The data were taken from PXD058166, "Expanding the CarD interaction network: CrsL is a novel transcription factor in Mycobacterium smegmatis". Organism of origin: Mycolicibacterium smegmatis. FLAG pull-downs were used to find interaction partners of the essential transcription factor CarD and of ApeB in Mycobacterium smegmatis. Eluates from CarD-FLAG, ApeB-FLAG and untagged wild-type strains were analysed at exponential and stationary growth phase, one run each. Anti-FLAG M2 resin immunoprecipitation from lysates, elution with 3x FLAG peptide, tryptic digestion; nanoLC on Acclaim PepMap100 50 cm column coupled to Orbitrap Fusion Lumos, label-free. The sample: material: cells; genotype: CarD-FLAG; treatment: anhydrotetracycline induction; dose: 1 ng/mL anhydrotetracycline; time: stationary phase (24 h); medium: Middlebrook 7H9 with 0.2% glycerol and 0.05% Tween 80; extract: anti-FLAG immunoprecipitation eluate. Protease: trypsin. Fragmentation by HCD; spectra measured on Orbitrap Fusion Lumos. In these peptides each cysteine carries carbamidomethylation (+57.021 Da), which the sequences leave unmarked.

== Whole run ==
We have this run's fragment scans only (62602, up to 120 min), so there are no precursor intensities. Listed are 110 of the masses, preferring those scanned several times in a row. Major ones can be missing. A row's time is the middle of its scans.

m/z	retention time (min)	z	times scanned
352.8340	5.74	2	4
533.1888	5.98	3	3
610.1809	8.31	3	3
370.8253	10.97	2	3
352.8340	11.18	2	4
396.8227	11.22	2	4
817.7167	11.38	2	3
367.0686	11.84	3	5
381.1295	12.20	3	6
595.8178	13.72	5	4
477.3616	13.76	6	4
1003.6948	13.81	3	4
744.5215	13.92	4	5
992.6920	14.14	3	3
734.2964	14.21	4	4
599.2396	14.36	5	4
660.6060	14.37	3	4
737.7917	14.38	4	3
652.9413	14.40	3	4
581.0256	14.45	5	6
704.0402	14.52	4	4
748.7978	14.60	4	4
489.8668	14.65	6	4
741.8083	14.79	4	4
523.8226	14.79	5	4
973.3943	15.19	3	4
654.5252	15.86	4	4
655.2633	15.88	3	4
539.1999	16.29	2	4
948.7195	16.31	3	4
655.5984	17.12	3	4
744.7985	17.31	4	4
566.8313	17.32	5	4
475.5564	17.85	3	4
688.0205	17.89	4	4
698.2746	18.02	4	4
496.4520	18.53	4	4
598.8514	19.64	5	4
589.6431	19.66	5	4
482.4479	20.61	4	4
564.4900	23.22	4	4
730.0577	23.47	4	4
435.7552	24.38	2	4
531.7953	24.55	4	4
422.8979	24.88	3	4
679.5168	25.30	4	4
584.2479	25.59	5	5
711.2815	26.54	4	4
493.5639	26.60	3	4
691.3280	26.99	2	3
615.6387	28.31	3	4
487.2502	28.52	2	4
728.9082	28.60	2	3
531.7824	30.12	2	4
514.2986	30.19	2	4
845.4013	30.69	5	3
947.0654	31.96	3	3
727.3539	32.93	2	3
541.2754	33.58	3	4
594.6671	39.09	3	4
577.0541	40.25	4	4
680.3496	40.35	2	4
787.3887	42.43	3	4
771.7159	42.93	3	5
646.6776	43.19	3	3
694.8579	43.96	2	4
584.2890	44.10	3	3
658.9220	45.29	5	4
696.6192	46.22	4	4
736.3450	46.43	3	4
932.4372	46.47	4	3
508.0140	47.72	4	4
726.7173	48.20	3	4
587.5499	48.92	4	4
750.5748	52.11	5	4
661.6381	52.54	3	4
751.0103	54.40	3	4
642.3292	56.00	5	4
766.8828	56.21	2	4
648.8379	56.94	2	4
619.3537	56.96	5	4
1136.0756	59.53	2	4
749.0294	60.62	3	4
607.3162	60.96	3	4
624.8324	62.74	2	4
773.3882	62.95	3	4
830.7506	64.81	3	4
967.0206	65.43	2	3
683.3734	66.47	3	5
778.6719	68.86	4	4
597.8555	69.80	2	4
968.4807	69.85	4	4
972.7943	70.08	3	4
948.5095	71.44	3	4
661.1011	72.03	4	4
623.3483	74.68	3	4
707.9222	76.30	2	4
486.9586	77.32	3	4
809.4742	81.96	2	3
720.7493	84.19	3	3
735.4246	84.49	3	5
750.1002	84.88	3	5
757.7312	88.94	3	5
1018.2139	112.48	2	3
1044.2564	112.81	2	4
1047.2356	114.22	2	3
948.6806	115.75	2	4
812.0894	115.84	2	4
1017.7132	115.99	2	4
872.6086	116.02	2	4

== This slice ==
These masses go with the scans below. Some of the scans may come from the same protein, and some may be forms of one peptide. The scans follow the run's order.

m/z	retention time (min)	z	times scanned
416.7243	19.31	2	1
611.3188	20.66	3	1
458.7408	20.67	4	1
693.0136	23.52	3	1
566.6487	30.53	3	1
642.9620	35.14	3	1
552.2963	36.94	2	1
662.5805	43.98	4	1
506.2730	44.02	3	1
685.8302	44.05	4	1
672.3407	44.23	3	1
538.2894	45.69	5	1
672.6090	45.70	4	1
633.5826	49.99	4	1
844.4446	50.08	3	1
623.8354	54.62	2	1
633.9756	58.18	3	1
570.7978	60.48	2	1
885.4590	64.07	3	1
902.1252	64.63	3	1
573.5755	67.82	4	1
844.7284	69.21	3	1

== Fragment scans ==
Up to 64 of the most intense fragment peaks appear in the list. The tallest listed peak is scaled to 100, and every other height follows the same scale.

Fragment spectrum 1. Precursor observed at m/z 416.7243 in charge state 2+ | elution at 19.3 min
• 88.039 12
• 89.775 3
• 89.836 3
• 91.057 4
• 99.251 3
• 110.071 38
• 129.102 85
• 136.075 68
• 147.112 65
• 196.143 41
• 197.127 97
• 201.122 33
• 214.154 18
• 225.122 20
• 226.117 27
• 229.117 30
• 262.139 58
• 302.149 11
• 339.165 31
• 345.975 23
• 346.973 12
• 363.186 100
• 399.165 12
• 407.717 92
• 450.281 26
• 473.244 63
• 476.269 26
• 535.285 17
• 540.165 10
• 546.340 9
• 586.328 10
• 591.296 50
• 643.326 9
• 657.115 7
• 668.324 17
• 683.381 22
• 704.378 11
Matches:
1) QLDITDK [99%]
From: Isoleucine--tRNA ligase (ileS, A0QX46)
Assigned peaks:
• 88.039 12 = immonium D
• 89.775 3 = n/a
• 89.836 3 = n/a
• 91.057 4 = n/a
• 99.251 3 = n/a
• 110.071 38 = n/a
• 129.102 85 = y1-H2O+
• 136.075 68 = n/a
• 147.112 65 = y1+
• 196.143 41 = n/a
• 197.127 97 = n/a
• 201.122 33 = internal-LD-CO
• 214.154 18 = a2+
• 225.122 20 = b2-NH3+
• 226.117 27 = n/a
• 229.117 30 = internal-LD
• 262.139 58 = y2+
• 302.149 11 = n/a
• 339.165 31 = b3-H2O+
• 345.975 23 = n/a
• 346.973 12 = n/a
• 363.186 100 = y3+
• 399.165 12 = n/a
• 407.717 92 = precursor-H2O++
• 450.281 26 = n/a
• 473.244 63 = n/a
• 476.269 26 = y4+
• 535.285 17 = n/a
• 540.165 10 = n/a
• 546.340 9 = n/a
• 586.328 10 = n/a
• 591.296 50 = y5+
• 643.326 9 = n/a
• 657.115 7 = n/a
• 668.324 17 = b6-H2O+
• 683.381 22 = n/a
• 704.378 11 = y6+
Another precursor seems to contribute: KLAHLPLPNSR [z=3] - b4+ 450.281; y4+ 473.244; y5+ 586.328; y6+ 683.381

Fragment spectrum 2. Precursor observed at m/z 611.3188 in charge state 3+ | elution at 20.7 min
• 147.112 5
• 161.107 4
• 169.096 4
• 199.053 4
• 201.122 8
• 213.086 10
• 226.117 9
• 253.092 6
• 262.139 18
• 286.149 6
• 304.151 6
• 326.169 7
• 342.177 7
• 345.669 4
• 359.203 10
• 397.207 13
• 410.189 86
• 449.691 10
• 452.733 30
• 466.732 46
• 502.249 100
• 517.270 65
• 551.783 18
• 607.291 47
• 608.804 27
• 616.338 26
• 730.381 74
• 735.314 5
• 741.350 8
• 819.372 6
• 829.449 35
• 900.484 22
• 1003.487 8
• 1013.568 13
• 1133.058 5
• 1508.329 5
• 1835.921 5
Matches:
1) ERPSHPDIAVNVGTPSR [99%]
From: Decaprenylphosphoryl-5-phosphoribose phosphatase (MSMEG_6402, A0R627)
Assigned peaks:
• 147.112 5 = n/a
• 161.107 4 = n/a
• 169.096 4 = n/a
• 199.053 4 = n/a
• 201.122 8 = n/a
• 213.086 10 = internal-PD
• 226.117 9 = n/a
• 253.092 6 = n/a
• 262.139 18 = n/a
• 286.149 6 = b2+
• 304.151 6 = b5++
• 326.169 7 = internal-PDI
• 342.177 7 = y3-NH3+
• 345.669 4 = n/a
• 359.203 10 = y3+
• 397.207 13 = internal-PDIA
• 410.189 86 = b7++
• 449.691 10 = n/a
• 452.733 30 = n/a
• 466.732 46 = b8++
• 502.249 100 = b9++
• 517.270 65 = y5+
• 551.783 18 = b10++
• 607.291 47 = b5+
• 608.804 27 = b11++
• 616.338 26 = y6+
• 730.381 74 = y7+
• 735.314 5 = n/a
• 741.350 8 = n/a
• 819.372 6 = b7+
• 829.449 35 = y8+
• 900.484 22 = y9+
• 1003.487 8 = b9+
• 1013.568 13 = y10+
• 1133.058 5 = n/a
• 1508.329 5 = n/a
• 1835.921 5 = n/a

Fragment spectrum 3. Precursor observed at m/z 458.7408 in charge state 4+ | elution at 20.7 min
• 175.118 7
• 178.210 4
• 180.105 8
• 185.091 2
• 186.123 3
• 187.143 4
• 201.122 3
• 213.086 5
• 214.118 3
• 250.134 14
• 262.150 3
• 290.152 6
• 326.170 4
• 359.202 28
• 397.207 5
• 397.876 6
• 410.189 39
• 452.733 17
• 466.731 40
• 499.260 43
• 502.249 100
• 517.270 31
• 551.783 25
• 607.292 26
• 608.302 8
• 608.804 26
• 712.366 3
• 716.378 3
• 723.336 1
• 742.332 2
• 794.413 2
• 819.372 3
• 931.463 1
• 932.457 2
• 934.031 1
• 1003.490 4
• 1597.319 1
The same neutral mass as scan 2, in a different charge state and at about the same time. The peaks in common include that scan's b7++, b8++, b9+, b9++, b10++, b11++, y3+ and y5+.
Matches:
1) ERPSHPDIAVNVGTPSR [99%]
From: Decaprenylphosphoryl-5-phosphoribose phosphatase (MSMEG_6402, A0R627)
Assigned peaks:
• 175.118 7 = y1+
• 178.210 4 = n/a
• 180.105 8 = y3++
• 185.091 2 = internal-PS
• 186.123 3 = internal-VN-CO
• 187.143 4 = n/a
• 201.122 3 = n/a
• 213.086 5 = internal-PD
• 214.118 3 = internal-VN
• 250.134 14 = y5-H2O++
• 262.150 3 = y2+
• 290.152 6 = n/a
• 326.170 4 = internal-PDI
• 359.202 28 = y3+
• 397.207 5 = internal-PDIA
• 397.876 6 = n/a
• 410.189 39 = b7++
• 452.733 17 = n/a
• 466.731 40 = b8++
• 499.260 43 = y5-H2O+
• 502.249 100 = b9++
• 517.270 31 = y5+
• 551.783 25 = b10++
• 607.292 26 = b5+
• 608.302 8 = n/a
• 608.804 26 = b11++
• 712.366 3 = y7-H2O+
• 716.378 3 = n/a
• 723.336 1 = n/a
• 742.332 2 = n/a
• 794.413 2 = n/a
• 819.372 3 = b7+
• 931.463 1 = n/a
• 932.457 2 = b8+
• 934.031 1 = n/a
• 1003.490 4 = b9+
• 1597.319 1 = n/a

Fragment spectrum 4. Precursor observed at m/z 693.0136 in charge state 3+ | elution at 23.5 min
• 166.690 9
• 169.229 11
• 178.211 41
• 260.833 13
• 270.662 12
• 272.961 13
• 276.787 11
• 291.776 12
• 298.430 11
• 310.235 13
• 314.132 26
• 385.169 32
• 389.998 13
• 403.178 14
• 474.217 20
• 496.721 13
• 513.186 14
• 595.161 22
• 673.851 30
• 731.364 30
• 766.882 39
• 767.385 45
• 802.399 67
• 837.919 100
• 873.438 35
Matches:
1) [Acetyl]-TSTAAAADTSSVTPGRPSTTR [90%]
From: Probable conserved transmembrane protein (MSMEG_0068, A0QNJ8)
Assigned peaks:
• 166.690 9 = n/a
• 169.229 11 = n/a
• 178.211 41 = n/a
• 260.833 13 = n/a
• 270.662 12 = n/a
• 272.961 13 = n/a
• 276.787 11 = n/a
• 291.776 12 = n/a
• 298.430 11 = n/a
• 310.235 13 = n/a
• 314.132 26 = b3-H2O+
• 385.169 32 = b4-H2O+
• 389.998 13 = n/a
• 403.178 14 = b4+
• 474.217 20 = b5+
• 496.721 13 = n/a
• 513.186 14 = n/a
• 595.161 22 = n/a
• 673.851 30 = y13++
• 731.364 30 = y14++
• 766.882 39 = y15++
• 767.385 45 = y15++ M+1
• 802.399 67 = y16++
• 837.919 100 = y17++
• 873.438 35 = y18++

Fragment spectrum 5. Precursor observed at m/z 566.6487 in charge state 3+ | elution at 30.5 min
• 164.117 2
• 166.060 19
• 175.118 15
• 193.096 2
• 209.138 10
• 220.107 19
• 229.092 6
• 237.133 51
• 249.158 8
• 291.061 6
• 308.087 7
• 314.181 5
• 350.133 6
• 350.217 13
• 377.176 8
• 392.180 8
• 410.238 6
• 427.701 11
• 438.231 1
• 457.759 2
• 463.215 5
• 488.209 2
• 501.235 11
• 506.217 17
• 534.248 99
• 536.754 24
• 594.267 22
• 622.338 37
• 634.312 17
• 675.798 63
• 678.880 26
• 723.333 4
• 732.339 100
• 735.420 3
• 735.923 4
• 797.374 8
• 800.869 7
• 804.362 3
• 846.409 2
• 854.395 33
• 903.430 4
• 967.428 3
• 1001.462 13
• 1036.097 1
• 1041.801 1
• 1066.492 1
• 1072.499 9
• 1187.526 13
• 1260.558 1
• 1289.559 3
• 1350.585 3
Matches:
1) GGNLIVTEQGIREGVR [90%]
From: Isoleucine--tRNA ligase (ileS, A0QX46)
Assigned peaks:
• 164.117 2 = n/a
• 166.060 19 = n/a
• 175.118 15 = y1+
• 193.096 2 = n/a
• 209.138 10 = n/a
• 220.107 19 = n/a
• 229.092 6 = b3+
• 237.133 51 = n/a
• 249.158 8 = n/a
• 291.061 6 = n/a
• 308.087 7 = n/a
• 314.181 5 = y3-NH3+
• 350.133 6 = n/a
• 350.217 13 = n/a
• 377.176 8 = n/a
• 392.180 8 = n/a
• 410.238 6 = n/a
• 427.701 11 = n/a
• 438.231 1 = b5-NH3+
• 457.759 2 = y8++
• 463.215 5 = n/a
• 488.209 2 = n/a
• 501.235 11 = n/a
• 506.217 17 = n/a
• 534.248 99 = n/a
• 536.754 24 = n/a
• 594.267 22 = n/a
• 622.338 37 = y11++
• 634.312 17 = n/a
• 675.798 63 = n/a
• 678.880 26 = y12++
• 723.333 4 = n/a
• 732.339 100 = n/a
• 735.420 3 = y13++
• 735.923 4 = y13++ M+1
• 797.374 8 = n/a
• 800.869 7 = n/a
• 804.362 3 = n/a
• 846.409 2 = n/a
• 854.395 33 = n/a
• 903.430 4 = n/a
• 967.428 3 = n/a
• 1001.462 13 = n/a
• 1036.097 1 = n/a
• 1041.801 1 = n/a
• 1066.492 1 = n/a
• 1072.499 9 = n/a
• 1187.526 13 = n/a
• 1260.558 1 = n/a
• 1289.559 3 = n/a
• 1350.585 3 = n/a
Another precursor seems to contribute: VHLYDAFGYKESDR [z=3] - b2+ 237.133; b3+ 350.217; y3+ 377.176; y4+ 506.217; y5+ 634.312; y6+ 797.374; b7+ 846.409; y7+ 854.395; b8+ 903.430; y8+ 1001.462; b9+ 1066.492; y9+ 1072.499; y10+ 1187.526; y11+ 1350.585

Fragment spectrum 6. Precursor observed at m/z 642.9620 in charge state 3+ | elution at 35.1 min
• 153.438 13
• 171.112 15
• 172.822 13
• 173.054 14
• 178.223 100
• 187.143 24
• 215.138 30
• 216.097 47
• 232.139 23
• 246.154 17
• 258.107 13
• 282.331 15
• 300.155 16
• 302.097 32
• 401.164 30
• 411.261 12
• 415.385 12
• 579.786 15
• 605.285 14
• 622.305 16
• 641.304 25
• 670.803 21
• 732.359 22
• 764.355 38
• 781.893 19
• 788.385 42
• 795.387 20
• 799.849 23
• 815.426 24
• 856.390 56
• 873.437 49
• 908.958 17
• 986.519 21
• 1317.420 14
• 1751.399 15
Matches:
1) SQIEEMGIEKFNDACR [90%]
From: Isoleucine--tRNA ligase (ileS, A0QX46)
Assigned peaks:
• 153.438 13 = n/a
• 171.112 15 = n/a
• 172.822 13 = n/a
• 173.054 14 = n/a
• 178.223 100 = n/a
• 187.143 24 = n/a
• 215.138 30 = n/a
• 216.097 47 = b2+
• 232.139 23 = n/a
• 246.154 17 = n/a
• 258.107 13 = n/a
• 282.331 15 = n/a
• 300.155 16 = n/a
• 302.097 32 = n/a
• 401.164 30 = n/a
• 411.261 12 = n/a
• 415.385 12 = n/a
• 579.786 15 = n/a
• 605.285 14 = y10++
• 622.305 16 = n/a
• 641.304 25 = n/a
• 670.803 21 = y11++
• 732.359 22 = n/a
• 764.355 38 = n/a
• 781.893 19 = n/a
• 788.385 42 = n/a
• 795.387 20 = n/a
• 799.849 23 = y13++
• 815.426 24 = n/a
• 856.390 56 = y14++
• 873.437 49 = n/a
• 908.958 17 = n/a
• 986.519 21 = n/a
• 1317.420 14 = n/a
• 1751.399 15 = n/a

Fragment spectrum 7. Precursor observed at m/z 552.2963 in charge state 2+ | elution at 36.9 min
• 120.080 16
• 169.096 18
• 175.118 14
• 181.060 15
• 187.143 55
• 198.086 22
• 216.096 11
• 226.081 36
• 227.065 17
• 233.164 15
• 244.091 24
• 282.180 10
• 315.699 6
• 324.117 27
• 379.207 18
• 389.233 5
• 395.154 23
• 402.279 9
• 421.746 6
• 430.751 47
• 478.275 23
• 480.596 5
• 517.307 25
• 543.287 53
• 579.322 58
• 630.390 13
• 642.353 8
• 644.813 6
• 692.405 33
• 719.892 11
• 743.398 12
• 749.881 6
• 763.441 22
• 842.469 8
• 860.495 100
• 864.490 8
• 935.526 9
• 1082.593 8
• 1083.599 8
Matches:
1) QDPALTVGFR [99%]
From: Isoleucine--tRNA ligase (ileS, A0QX46)
Assigned peaks:
• 120.080 16 = immonium F
• 169.096 18 = internal-PA
• 175.118 14 = y1+
• 181.060 15 = n/a
• 187.143 55 = n/a
• 198.086 22 = n/a
• 216.096 11 = a2+
• 226.081 36 = b2-H2O+
• 227.065 17 = b2-NH3+
• 233.164 15 = n/a
• 244.091 24 = b2+
• 282.180 10 = internal-PAL
• 315.699 6 = n/a
• 324.117 27 = b3-NH3+
• 379.207 18 = y3+
• 389.233 5 = n/a
• 395.154 23 = b4-NH3+
• 402.279 9 = n/a
• 421.746 6 = y8-H2O++
• 430.751 47 = y8++
• 478.275 23 = y4+
• 480.596 5 = n/a
• 517.307 25 = n/a
• 543.287 53 = precursor-H2O++
• 579.322 58 = y5+
• 630.390 13 = n/a
• 642.353 8 = n/a
• 644.813 6 = n/a
• 692.405 33 = y6+
• 719.892 11 = n/a
• 743.398 12 = n/a
• 749.881 6 = n/a
• 763.441 22 = y7+
• 842.469 8 = n/a
• 860.495 100 = y8+
• 864.490 8 = n/a
• 935.526 9 = n/a
• 1082.593 8 = n/a
• 1083.599 8 = n/a
Another precursor seems to contribute: TLNNKFASFIDKVR [z=3] - y3+ 402.279; y4+ 517.307; y5+ 630.390; y7+ 864.490; y8+ 935.526; y9+ 1082.593

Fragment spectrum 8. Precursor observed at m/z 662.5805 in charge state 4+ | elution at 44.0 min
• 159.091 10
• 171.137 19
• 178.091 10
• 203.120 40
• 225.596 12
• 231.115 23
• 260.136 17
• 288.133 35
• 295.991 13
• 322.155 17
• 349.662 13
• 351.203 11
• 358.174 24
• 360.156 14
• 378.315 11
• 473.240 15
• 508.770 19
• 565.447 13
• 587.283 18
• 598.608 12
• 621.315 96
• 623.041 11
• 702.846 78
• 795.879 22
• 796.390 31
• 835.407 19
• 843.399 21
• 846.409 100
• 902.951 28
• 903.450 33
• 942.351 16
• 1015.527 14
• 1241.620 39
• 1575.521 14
Matches:
1) MVELNQQITWYPEHVKDGQFGK [99%]
From: Isoleucine--tRNA ligase (ileS, A0QX46)
Assigned peaks:
• 159.091 10 = immonium W
• 171.137 19 = n/a
• 178.091 10 = n/a
• 203.120 40 = a2+
• 225.596 12 = n/a
• 231.115 23 = b2+
• 260.136 17 = internal-TW-CO
• 288.133 35 = internal-TW
• 295.991 13 = n/a
• 322.155 17 = n/a
• 349.662 13 = n/a
• 351.203 11 = y3+
• 358.174 24 = n/a
• 360.156 14 = b3+
• 378.315 11 = n/a
• 473.240 15 = b4+
• 508.770 19 = n/a
• 565.447 13 = n/a
• 587.283 18 = b5+
• 598.608 12 = n/a
• 621.315 96 = y11++
• 623.041 11 = n/a
• 702.846 78 = y12++
• 795.879 22 = y13++
• 796.390 31 = n/a
• 835.407 19 = n/a
• 843.399 21 = b7+
• 846.409 100 = y14++
• 902.951 28 = y15++
• 903.450 33 = y15++ M+1
• 942.351 16 = n/a
• 1015.527 14 = y9+
• 1241.620 39 = y11+
• 1575.521 14 = n/a

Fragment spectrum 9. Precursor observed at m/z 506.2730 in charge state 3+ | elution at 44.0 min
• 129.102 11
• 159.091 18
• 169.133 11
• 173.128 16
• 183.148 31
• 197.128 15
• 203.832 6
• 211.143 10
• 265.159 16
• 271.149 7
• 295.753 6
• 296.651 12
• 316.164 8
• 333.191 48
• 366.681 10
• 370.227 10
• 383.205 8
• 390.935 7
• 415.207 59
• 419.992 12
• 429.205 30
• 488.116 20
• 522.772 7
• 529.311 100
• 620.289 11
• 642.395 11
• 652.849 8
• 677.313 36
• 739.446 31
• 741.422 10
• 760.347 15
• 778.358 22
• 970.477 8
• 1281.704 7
Matches:
1) NRYWGTPIPVWK [99%]
From: Isoleucine--tRNA ligase (ileS, A0QX46)
Assigned peaks:
• 129.102 11 = y1-H2O+
• 159.091 18 = immonium W
• 169.133 11 = internal-PV-CO
• 173.128 16 = n/a
• 183.148 31 = internal-PI-CO
• 197.128 15 = internal-PV
• 203.832 6 = n/a
• 211.143 10 = internal-PI
• 265.159 16 = y4++
• 271.149 7 = b2+
• 295.753 6 = n/a
• 296.651 12 = n/a
• 316.164 8 = y2-NH3+
• 333.191 48 = y2+
• 366.681 10 = n/a
• 370.227 10 = y6++
• 383.205 8 = internal-PVW
• 390.935 7 = n/a
• 415.207 59 = n/a
• 419.992 12 = n/a
• 429.205 30 = b7-H2O++
• 488.116 20 = n/a
• 522.772 7 = n/a
• 529.311 100 = y4+
• 620.289 11 = b4+
• 642.395 11 = y5+
• 652.849 8 = n/a
• 677.313 36 = b5+
• 739.446 31 = y6+
• 741.422 10 = n/a
• 760.347 15 = b6-H2O+
• 778.358 22 = b6+
• 970.477 8 = b8-H2O+
• 1281.704 7 = n/a

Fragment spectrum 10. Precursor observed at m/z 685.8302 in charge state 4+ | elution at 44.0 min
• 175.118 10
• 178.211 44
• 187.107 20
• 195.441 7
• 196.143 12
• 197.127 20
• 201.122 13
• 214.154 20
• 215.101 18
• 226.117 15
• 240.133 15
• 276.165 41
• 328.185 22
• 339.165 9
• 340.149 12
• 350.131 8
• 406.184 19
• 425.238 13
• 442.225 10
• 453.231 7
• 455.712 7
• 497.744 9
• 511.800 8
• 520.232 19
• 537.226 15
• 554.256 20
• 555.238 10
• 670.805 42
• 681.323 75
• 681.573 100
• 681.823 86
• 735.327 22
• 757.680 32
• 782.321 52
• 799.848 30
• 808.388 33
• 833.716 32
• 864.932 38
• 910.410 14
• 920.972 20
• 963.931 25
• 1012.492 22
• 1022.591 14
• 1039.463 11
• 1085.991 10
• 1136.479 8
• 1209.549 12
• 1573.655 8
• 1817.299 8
Matches:
1) QLDITDKSQIEEMGIEKFNDACR [99%]
From: Isoleucine--tRNA ligase (ileS, A0QX46)
Assigned peaks:
• 175.118 10 = y1+
• 178.211 44 = n/a
• 187.107 20 = n/a
• 195.441 7 = n/a
• 196.143 12 = n/a
• 197.127 20 = n/a
• 201.122 13 = n/a
• 214.154 20 = a2+
• 215.101 18 = n/a
• 226.117 15 = n/a
• 240.133 15 = n/a
• 276.165 41 = n/a
• 328.185 22 = n/a
• 339.165 9 = b3-H2O+
• 340.149 12 = b3-NH3+
• 350.131 8 = n/a
• 406.184 19 = y3+
• 425.238 13 = n/a
• 442.225 10 = b8-H2O++
• 453.231 7 = b4-NH3+
• 455.712 7 = y7++
• 497.744 9 = n/a
• 511.800 8 = n/a
• 520.232 19 = y8++
• 537.226 15 = n/a
• 554.256 20 = n/a
• 555.238 10 = n/a
• 670.805 42 = y11++
• 681.323 75 = precursor-H2O++++
• 681.573 100 = precursor-NH3++++
• 681.823 86 = precursor-NH3++++ M+1
• 735.327 22 = y12++
• 757.680 32 = y19+++
• 782.321 52 = y6+
• 799.848 30 = y13++
• 808.388 33 = n/a
• 833.716 32 = y21+++
• 864.932 38 = n/a
• 910.410 14 = y7+
• 920.972 20 = n/a
• 963.931 25 = y16++
• 1012.492 22 = b9-NH3+
• 1022.591 14 = n/a
• 1039.463 11 = y8+
• 1085.991 10 = n/a
• 1136.479 8 = n/a
• 1209.549 12 = y10+
• 1573.655 8 = n/a
• 1817.299 8 = n/a

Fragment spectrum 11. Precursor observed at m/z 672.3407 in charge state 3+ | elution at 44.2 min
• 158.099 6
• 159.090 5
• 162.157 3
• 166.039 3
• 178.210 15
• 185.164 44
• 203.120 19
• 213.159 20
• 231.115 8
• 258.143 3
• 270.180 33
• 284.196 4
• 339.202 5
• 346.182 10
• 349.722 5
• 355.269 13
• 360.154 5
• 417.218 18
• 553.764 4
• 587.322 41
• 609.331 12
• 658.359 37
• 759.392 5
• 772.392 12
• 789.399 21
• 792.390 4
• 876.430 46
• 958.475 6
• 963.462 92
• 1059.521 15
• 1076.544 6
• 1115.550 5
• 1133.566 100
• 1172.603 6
Against scan 8, the neutral mass is about 632.29 Da lighter. The peaks in common include that scan's b2+ and b3+. Moved by the same mass: scan 8's y11+ to 609.331 (y5+ here).
Matches:
1) MVELNQQITWYPEHVK [90%]
From: Isoleucine--tRNA ligase (ileS, A0QX46)
Assigned peaks:
• 158.099 6 = n/a
• 159.090 5 = immonium W
• 162.157 3 = n/a
• 166.039 3 = n/a
• 178.210 15 = n/a
• 185.164 44 = n/a
• 203.120 19 = a2+
• 213.159 20 = n/a
• 231.115 8 = b2+
• 258.143 3 = n/a
• 270.180 33 = n/a
• 284.196 4 = n/a
• 339.202 5 = n/a
• 346.182 10 = n/a
• 349.722 5 = n/a
• 355.269 13 = n/a
• 360.154 5 = b3+
• 417.218 18 = n/a
• 553.764 4 = n/a
• 587.322 41 = n/a
• 609.331 12 = y5+
• 658.359 37 = n/a
• 759.392 5 = n/a
• 772.392 12 = y6+
• 789.399 21 = n/a
• 792.390 4 = n/a
• 876.430 46 = n/a
• 958.475 6 = y7+
• 963.462 92 = n/a
• 1059.521 15 = y8+
• 1076.544 6 = n/a
• 1115.550 5 = n/a
• 1133.566 100 = n/a
• 1172.603 6 = y9+

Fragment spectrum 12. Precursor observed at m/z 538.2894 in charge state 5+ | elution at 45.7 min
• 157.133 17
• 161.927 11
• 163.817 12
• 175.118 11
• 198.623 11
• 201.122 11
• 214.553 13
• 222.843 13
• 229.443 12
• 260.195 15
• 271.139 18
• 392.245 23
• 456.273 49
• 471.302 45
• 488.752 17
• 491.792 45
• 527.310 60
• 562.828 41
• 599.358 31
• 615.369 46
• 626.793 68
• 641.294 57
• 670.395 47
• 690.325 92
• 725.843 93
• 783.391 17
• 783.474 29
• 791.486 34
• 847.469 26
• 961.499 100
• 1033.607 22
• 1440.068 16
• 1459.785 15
Matches:
1) ALSHFGEHSAGWVALAAAGALAQPAKR [90%]
From: Decaprenylphosphoryl-5-phosphoribose phosphatase (MSMEG_6402, A0R627)
Assigned peaks:
• 157.133 17 = a2+
• 161.927 11 = n/a
• 163.817 12 = n/a
• 175.118 11 = y1+
• 198.623 11 = n/a
• 201.122 11 = internal-LS
• 214.553 13 = n/a
• 222.843 13 = n/a
• 229.443 12 = n/a
• 260.195 15 = n/a
• 271.139 18 = internal-AAAG
• 392.245 23 = y7++
• 456.273 49 = y9++
• 471.302 45 = y4+
• 488.752 17 = n/a
• 491.792 45 = y10++
• 527.310 60 = y11++
• 562.828 41 = y12++
• 599.358 31 = y5+
• 615.369 46 = n/a
• 626.793 68 = n/a
• 641.294 57 = n/a
• 670.395 47 = y6+
• 690.325 92 = b13++
• 725.843 93 = b14++
• 783.391 17 = n/a
• 783.474 29 = y7+
• 791.486 34 = n/a
• 847.469 26 = n/a
• 961.499 100 = n/a
• 1033.607 22 = n/a
• 1440.068 16 = n/a
• 1459.785 15 = n/a

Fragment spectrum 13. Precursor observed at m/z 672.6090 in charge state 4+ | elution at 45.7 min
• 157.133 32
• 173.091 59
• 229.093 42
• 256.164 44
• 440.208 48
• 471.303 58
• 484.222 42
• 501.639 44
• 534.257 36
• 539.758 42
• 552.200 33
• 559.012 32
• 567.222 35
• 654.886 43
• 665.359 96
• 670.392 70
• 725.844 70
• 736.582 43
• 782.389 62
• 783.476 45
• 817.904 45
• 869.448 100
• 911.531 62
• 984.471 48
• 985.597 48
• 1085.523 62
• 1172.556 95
The same neutral mass as scan 12, in a different charge state and at about the same time. Recurring here: that scan's b14++, y4+, y6+ and y7+.
Matches:
1) ALSHFGEHSAGWVALAAAGALAQPAKR [90%]
From: Decaprenylphosphoryl-5-phosphoribose phosphatase (MSMEG_6402, A0R627)
Assigned peaks:
• 157.133 32 = a2+
• 173.091 59 = n/a
• 229.093 42 = n/a
• 256.164 44 = internal-ALA
• 440.208 48 = b8++
• 471.303 58 = y4+
• 484.222 42 = n/a
• 501.639 44 = n/a
• 534.257 36 = n/a
• 539.758 42 = n/a
• 552.200 33 = n/a
• 559.012 32 = n/a
• 567.222 35 = n/a
• 654.886 43 = y14++
• 665.359 96 = n/a
• 670.392 70 = y6+
• 725.844 70 = b14++
• 736.582 43 = n/a
• 782.389 62 = b15++
• 783.476 45 = y7+
• 817.904 45 = b16++
• 869.448 100 = n/a
• 911.531 62 = y9+
• 984.471 48 = n/a
• 985.597 48 = n/a
• 1085.523 62 = n/a
• 1172.556 95 = n/a

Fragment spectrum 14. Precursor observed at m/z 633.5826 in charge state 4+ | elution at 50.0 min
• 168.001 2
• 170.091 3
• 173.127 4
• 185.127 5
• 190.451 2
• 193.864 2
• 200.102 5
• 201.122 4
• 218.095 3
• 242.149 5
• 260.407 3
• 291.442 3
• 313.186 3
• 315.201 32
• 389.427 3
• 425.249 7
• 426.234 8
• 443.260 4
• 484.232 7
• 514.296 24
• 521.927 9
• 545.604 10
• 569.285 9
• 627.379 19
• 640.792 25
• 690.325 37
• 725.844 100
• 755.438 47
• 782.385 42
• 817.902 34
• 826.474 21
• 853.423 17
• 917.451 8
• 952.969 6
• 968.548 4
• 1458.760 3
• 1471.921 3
Compared with scan 13, the neutral mass is about 156.11 Da lighter. Shared peaks include that scan's b14++, b15++ and b16++. Moved by the same mass: scan 13's y4+ to 315.201 (y3+ here), y6+ to 514.296 (y5+ here), y7+ to 627.379 (y6+ here), y9+ to 755.438 (y8+ here).
Matches:
1) ALSHFGEHSAGWVALAAAGALAQPAK [99%]
From: Decaprenylphosphoryl-5-phosphoribose phosphatase (MSMEG_6402, A0R627)
Assigned peaks:
• 168.001 2 = n/a
• 170.091 3 = n/a
• 173.127 4 = n/a
• 185.127 5 = b2+
• 190.451 2 = n/a
• 193.864 2 = n/a
• 200.102 5 = internal-AQ
• 201.122 4 = y2-NH3+
• 218.095 3 = n/a
• 242.149 5 = internal-GAL
• 260.407 3 = n/a
• 291.442 3 = n/a
• 313.186 3 = internal-LAQ
• 315.201 32 = y3+
• 389.427 3 = n/a
• 425.249 7 = y4-H2O+
• 426.234 8 = y4-NH3+
• 443.260 4 = y4+
• 484.232 7 = b14+++
• 514.296 24 = y5+
• 521.927 9 = b15+++
• 545.604 10 = b16+++
• 569.285 9 = b17+++
• 627.379 19 = y6+
• 640.792 25 = b12++
• 690.325 37 = b13++
• 725.844 100 = b14++
• 755.438 47 = y8+
• 782.385 42 = b15++
• 817.902 34 = b16++
• 826.474 21 = y9+
• 853.423 17 = b17++
• 917.451 8 = b19++
• 952.969 6 = b20++
• 968.548 4 = y11+
• 1458.760 3 = n/a
• 1471.921 3 = n/a

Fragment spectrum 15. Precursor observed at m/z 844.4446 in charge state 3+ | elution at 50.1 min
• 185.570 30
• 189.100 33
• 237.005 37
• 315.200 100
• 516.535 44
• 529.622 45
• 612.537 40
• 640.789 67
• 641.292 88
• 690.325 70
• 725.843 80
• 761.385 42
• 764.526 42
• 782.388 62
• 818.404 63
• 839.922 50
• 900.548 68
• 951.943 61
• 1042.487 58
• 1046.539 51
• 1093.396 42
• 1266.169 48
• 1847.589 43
The same neutral mass as scan 14, in a different charge state and at about the same time. The peaks in common include scan 14's b12++, b13++, b14++, b15++ and y3+.
Matches:
1) ALSHFGEHSAGWVALAAAGALAQPAK [60%]
From: Decaprenylphosphoryl-5-phosphoribose phosphatase (MSMEG_6402, A0R627), if the peptide is right
Assigned peaks:
• 185.570 30 = n/a
• 189.100 33 = n/a
• 237.005 37 = n/a
• 315.200 100 = y3+
• 516.535 44 = n/a
• 529.622 45 = n/a
• 612.537 40 = n/a
• 640.789 67 = b12++
• 641.292 88 = b12++ M+1
• 690.325 70 = b13++
• 725.843 80 = b14++
• 761.385 42 = n/a
• 764.526 42 = n/a
• 782.388 62 = b15++
• 818.404 63 = n/a
• 839.922 50 = n/a
• 900.548 68 = n/a
• 951.943 61 = n/a
• 1042.487 58 = n/a
• 1046.539 51 = n/a
• 1093.396 42 = n/a
• 1266.169 48 = n/a
• 1847.589 43 = n/a

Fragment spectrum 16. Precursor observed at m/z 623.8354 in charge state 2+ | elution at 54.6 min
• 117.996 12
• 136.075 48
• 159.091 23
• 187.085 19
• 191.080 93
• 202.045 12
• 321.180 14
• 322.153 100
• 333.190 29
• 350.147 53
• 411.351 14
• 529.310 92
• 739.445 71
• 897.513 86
Relative to scan 9, this peptide measures about 270.14 Da lighter. Recurring here: scan 9's y2+, y4+ and y6+. Moved by the same mass: scan 9's b4+ to 350.147 (b2+ here).
Matches:
1) YWGTPIPVWK [90%]
From: Isoleucine--tRNA ligase (ileS, A0QX46)
Assigned peaks:
• 117.996 12 = n/a
• 136.075 48 = immonium Y
• 159.091 23 = immonium W
• 187.085 19 = n/a
• 191.080 93 = n/a
• 202.045 12 = n/a
• 321.180 14 = n/a
• 322.153 100 = a2+
• 333.190 29 = y2+
• 350.147 53 = b2+
• 411.351 14 = n/a
• 529.310 92 = y4+
• 739.445 71 = y6+
• 897.513 86 = y8+

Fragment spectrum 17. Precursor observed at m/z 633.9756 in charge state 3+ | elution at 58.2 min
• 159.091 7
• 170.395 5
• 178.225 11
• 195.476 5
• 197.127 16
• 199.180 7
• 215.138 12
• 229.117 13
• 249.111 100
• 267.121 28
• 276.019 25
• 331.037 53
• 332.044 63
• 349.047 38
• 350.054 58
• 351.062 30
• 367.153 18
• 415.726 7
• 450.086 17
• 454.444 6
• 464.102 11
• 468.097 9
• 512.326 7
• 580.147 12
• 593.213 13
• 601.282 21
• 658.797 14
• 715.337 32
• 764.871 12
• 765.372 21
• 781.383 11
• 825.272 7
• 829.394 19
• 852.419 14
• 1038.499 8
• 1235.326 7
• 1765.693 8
Matches:
1) ELEVLDYWAKDDTFR [99%]
From: Isoleucine--tRNA ligase (ileS, A0QX46)
Assigned peaks:
• 159.091 7 = immonium W
• 170.395 5 = n/a
• 178.225 11 = n/a
• 195.476 5 = n/a
• 197.127 16 = n/a
• 199.180 7 = n/a
• 215.138 12 = a2+
• 229.117 13 = n/a
• 249.111 100 = n/a
• 267.121 28 = n/a
• 276.019 25 = n/a
• 331.037 53 = n/a
• 332.044 63 = n/a
• 349.047 38 = n/a
• 350.054 58 = n/a
• 351.062 30 = n/a
• 367.153 18 = n/a
• 415.726 7 = n/a
• 450.086 17 = n/a
• 454.444 6 = n/a
• 464.102 11 = n/a
• 468.097 9 = n/a
• 512.326 7 = n/a
• 580.147 12 = n/a
• 593.213 13 = n/a
• 601.282 21 = y9++
• 658.797 14 = y10++
• 715.337 32 = y11++
• 764.871 12 = y12++
• 765.372 21 = y12++ M+1
• 781.383 11 = y6+
• 825.272 7 = n/a
• 829.394 19 = y13++
• 852.419 14 = y7+
• 1038.499 8 = y8+
• 1235.326 7 = n/a
• 1765.693 8 = n/a

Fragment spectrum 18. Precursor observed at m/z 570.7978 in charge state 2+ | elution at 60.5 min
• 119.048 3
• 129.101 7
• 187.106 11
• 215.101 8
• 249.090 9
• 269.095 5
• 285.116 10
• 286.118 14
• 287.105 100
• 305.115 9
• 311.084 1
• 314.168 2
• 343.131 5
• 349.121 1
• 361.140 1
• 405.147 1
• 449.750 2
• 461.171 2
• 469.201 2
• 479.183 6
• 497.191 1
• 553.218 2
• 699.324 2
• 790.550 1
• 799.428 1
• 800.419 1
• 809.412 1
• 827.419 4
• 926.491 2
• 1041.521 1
Matches:
1) VDNTVRHSGR [60%]
From: Uncharacterized protein (MSMEI_6298, I7GGG6), if the peptide is right
Assigned peaks:
• 119.048 3 = n/a
• 129.101 7 = n/a
• 187.106 11 = a2+
• 215.101 8 = b2+
• 249.090 9 = n/a
• 269.095 5 = n/a
• 285.116 10 = n/a
• 286.118 14 = n/a
• 287.105 100 = n/a
• 305.115 9 = n/a
• 311.084 1 = n/a
• 314.168 2 = n/a
• 343.131 5 = n/a
• 349.121 1 = n/a
• 361.140 1 = n/a
• 405.147 1 = n/a
• 449.750 2 = n/a
• 461.171 2 = n/a
• 469.201 2 = n/a
• 479.183 6 = n/a
• 497.191 1 = n/a
• 553.218 2 = n/a
• 699.324 2 = n/a
• 790.550 1 = n/a
• 799.428 1 = n/a
• 800.419 1 = n/a
• 809.412 1 = n/a
• 827.419 4 = n/a
• 926.491 2 = y8+
• 1041.521 1 = y9+

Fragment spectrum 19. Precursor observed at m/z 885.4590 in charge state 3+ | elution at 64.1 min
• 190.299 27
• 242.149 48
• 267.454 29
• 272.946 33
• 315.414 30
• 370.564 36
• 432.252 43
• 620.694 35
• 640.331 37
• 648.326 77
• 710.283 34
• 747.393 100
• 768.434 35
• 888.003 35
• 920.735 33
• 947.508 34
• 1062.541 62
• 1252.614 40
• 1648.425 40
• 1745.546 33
Matches:
1) LQGAERLPDLDAVDVDSIVSEAVSR [90%]
From: Sensor-like histidine kinase SenX3 (senX3, A0QR01)
Assigned peaks:
• 190.299 27 = n/a
• 242.149 48 = b2+
• 267.454 29 = n/a
• 272.946 33 = n/a
• 315.414 30 = n/a
• 370.564 36 = n/a
• 432.252 43 = y4+
• 620.694 35 = n/a
• 640.331 37 = b12++
• 648.326 77 = y6+
• 710.283 34 = n/a
• 747.393 100 = y7+
• 768.434 35 = b7+
• 888.003 35 = n/a
• 920.735 33 = n/a
• 947.508 34 = y9+
• 1062.541 62 = y10+
• 1252.614 40 = n/a
• 1648.425 40 = n/a
• 1745.546 33 = n/a

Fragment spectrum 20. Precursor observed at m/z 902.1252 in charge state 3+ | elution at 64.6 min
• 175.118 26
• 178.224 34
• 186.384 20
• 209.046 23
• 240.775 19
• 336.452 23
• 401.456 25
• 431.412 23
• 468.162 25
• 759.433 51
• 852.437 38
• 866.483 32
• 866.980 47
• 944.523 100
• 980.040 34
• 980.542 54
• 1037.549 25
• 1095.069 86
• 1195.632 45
Matches:
1) ADESLDDAGVVDGSLLTLVSVSRTER [90%]
From: Probable conserved transmembrane protein (MSMEG_0068, A0QNJ8)
Assigned peaks:
• 175.118 26 = y1+
• 178.224 34 = n/a
• 186.384 20 = n/a
• 209.046 23 = n/a
• 240.775 19 = n/a
• 336.452 23 = n/a
• 401.456 25 = n/a
• 431.412 23 = n/a
• 468.162 25 = n/a
• 759.433 51 = y14++
• 852.437 38 = n/a
• 866.483 32 = y16++
• 866.980 47 = y16++ M+1
• 944.523 100 = y18++
• 980.040 34 = y19++
• 980.542 54 = y19++ M+1
• 1037.549 25 = y20++
• 1095.069 86 = y21++
• 1195.632 45 = n/a

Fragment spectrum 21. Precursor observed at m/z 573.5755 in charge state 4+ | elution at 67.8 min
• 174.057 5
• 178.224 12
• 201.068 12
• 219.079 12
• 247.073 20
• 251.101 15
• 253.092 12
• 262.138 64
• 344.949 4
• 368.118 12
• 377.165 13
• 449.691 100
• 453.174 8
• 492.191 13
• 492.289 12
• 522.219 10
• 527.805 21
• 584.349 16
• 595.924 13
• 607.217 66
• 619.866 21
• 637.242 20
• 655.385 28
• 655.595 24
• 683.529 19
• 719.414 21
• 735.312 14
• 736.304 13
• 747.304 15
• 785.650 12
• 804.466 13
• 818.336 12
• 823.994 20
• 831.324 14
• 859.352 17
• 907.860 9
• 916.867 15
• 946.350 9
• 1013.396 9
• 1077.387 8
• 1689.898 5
Matches:
1) GEDAVLVAVQAALAGRPGVLTGAR [90%]
From: Decaprenylphosphoryl-5-phosphoribose phosphatase (MSMEG_6402, A0R627)
Assigned peaks:
• 174.057 5 = n/a
• 178.224 12 = n/a
• 201.068 12 = n/a
• 219.079 12 = n/a
• 247.073 20 = n/a
• 251.101 15 = n/a
• 253.092 12 = n/a
• 262.138 64 = n/a
• 344.949 4 = n/a
• 368.118 12 = n/a
• 377.165 13 = n/a
• 449.691 100 = n/a
• 453.174 8 = n/a
• 492.191 13 = n/a
• 492.289 12 = y10++
• 522.219 10 = n/a
• 527.805 21 = y11++
• 584.349 16 = y12++
• 595.924 13 = n/a
• 607.217 66 = n/a
• 619.866 21 = y13++
• 637.242 20 = n/a
• 655.385 28 = y14++
• 655.595 24 = n/a
• 683.529 19 = n/a
• 719.414 21 = y15++
• 735.312 14 = n/a
• 736.304 13 = n/a
• 747.304 15 = n/a
• 785.650 12 = n/a
• 804.466 13 = y17++
• 818.336 12 = n/a
• 823.994 20 = n/a
• 831.324 14 = n/a
• 859.352 17 = n/a
• 907.860 9 = n/a
• 916.867 15 = n/a
• 946.350 9 = n/a
• 1013.396 9 = n/a
• 1077.387 8 = n/a
• 1689.898 5 = n/a

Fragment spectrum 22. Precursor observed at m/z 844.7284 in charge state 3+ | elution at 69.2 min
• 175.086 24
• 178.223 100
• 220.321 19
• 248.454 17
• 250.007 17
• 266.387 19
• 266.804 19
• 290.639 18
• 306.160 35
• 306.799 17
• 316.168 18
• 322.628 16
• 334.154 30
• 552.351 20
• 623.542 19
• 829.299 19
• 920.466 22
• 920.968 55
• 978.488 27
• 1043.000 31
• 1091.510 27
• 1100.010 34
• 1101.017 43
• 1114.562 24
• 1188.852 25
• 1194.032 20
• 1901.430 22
Matches:
1) FWDEDPDAIDTLHTVLEVTCR [60%]
From: Isoleucine--tRNA ligase (ileS, A0QX46), if the peptide is right
Assigned peaks:
• 175.086 24 = n/a
• 178.223 100 = n/a
• 220.321 19 = n/a
• 248.454 17 = n/a
• 250.007 17 = n/a
• 266.387 19 = n/a
• 266.804 19 = n/a
• 290.639 18 = n/a
• 306.160 35 = a2+
• 306.799 17 = n/a
• 316.168 18 = n/a
• 322.628 16 = n/a
• 334.154 30 = b2+
• 552.351 20 = n/a
• 623.542 19 = n/a
• 829.299 19 = n/a
• 920.466 22 = y16++
• 920.968 55 = n/a
• 978.488 27 = n/a
• 1043.000 31 = n/a
• 1091.510 27 = y19-NH3++
• 1100.010 34 = y19++
• 1101.017 43 = n/a
• 1114.562 24 = y9+
• 1188.852 25 = n/a
• 1194.032 20 = n/a
• 1901.430 22 = n/a

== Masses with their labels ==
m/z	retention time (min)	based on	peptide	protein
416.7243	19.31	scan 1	QLDITDK	ileS
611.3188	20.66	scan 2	ERPSHPDIAVNVGTPSR	MSMEG_6402
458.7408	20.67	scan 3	ERPSHPDIAVNVGTPSR	MSMEG_6402
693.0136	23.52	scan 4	[Acetyl]-TSTAAAADTSSVTPGRPSTTR	Probable conserved transmembrane protein (A0QNJ8)
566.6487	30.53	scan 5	GGNLIVTEQGIREGVR	ileS
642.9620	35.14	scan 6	SQIEEMGIEKFNDACR	ileS
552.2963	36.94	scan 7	QDPALTVGFR	ileS
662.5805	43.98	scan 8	MVELNQQITWYPEHVKDGQFGK	ileS
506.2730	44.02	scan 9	NRYWGTPIPVWK	ileS
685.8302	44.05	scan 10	QLDITDKSQIEEMGIEKFNDACR	ileS
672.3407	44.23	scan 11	MVELNQQITWYPEHVK	ileS
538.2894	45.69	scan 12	ALSHFGEHSAGWVALAAAGALAQPAKR	MSMEG_6402
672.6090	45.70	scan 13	ALSHFGEHSAGWVALAAAGALAQPAKR	MSMEG_6402
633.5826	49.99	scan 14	ALSHFGEHSAGWVALAAAGALAQPAK	MSMEG_6402
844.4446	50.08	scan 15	ALSHFGEHSAGWVALAAAGALAQPAK (uncertain)	MSMEG_6402, if the peptide is right
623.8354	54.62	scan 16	YWGTPIPVWK	ileS
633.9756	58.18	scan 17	ELEVLDYWAKDDTFR	ileS
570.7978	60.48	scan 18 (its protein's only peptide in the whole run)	VDNTVRHSGR (uncertain)	Uncharacterized protein (I7GGG6), if the peptide is right (rests on one peptide)
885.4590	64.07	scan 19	LQGAERLPDLDAVDVDSIVSEAVSR	senX3
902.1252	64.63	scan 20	ADESLDDAGVVDGSLLTLVSVSRTER	Probable conserved transmembrane protein (A0QNJ8)
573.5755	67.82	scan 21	GEDAVLVAVQAALAGRPGVLTGAR	MSMEG_6402
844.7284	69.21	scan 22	FWDEDPDAIDTLHTVLEVTCR (uncertain)	ileS, if the peptide is right

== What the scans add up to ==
- Scans 1, 5, 6, 7, 8, 9, 10, 11, 16 and 17: 10 peptides of Isoleucine--tRNA ligase (ileS, A0QX46). These scans cover residues 16-30, 100-122, 206-215, 433-454, 467-478 and 653-668 of its 1040 residues. Scan 22 may belong here too.
- Scans 2, 3, 12, 13, 14 and 21: 4 peptides of Decaprenylphosphoryl-5-phosphoribose phosphatase (MSMEG_6402, A0R627). These scans cover residues 7-57 and 84-100 of its 180 residues. Scan 15 may belong here too.
- Scans 4 and 20: 2 peptides of Probable conserved transmembrane protein (MSMEG_0068, A0QNJ8). These scans cover residues 2-22 and 88-113 of its 510 residues.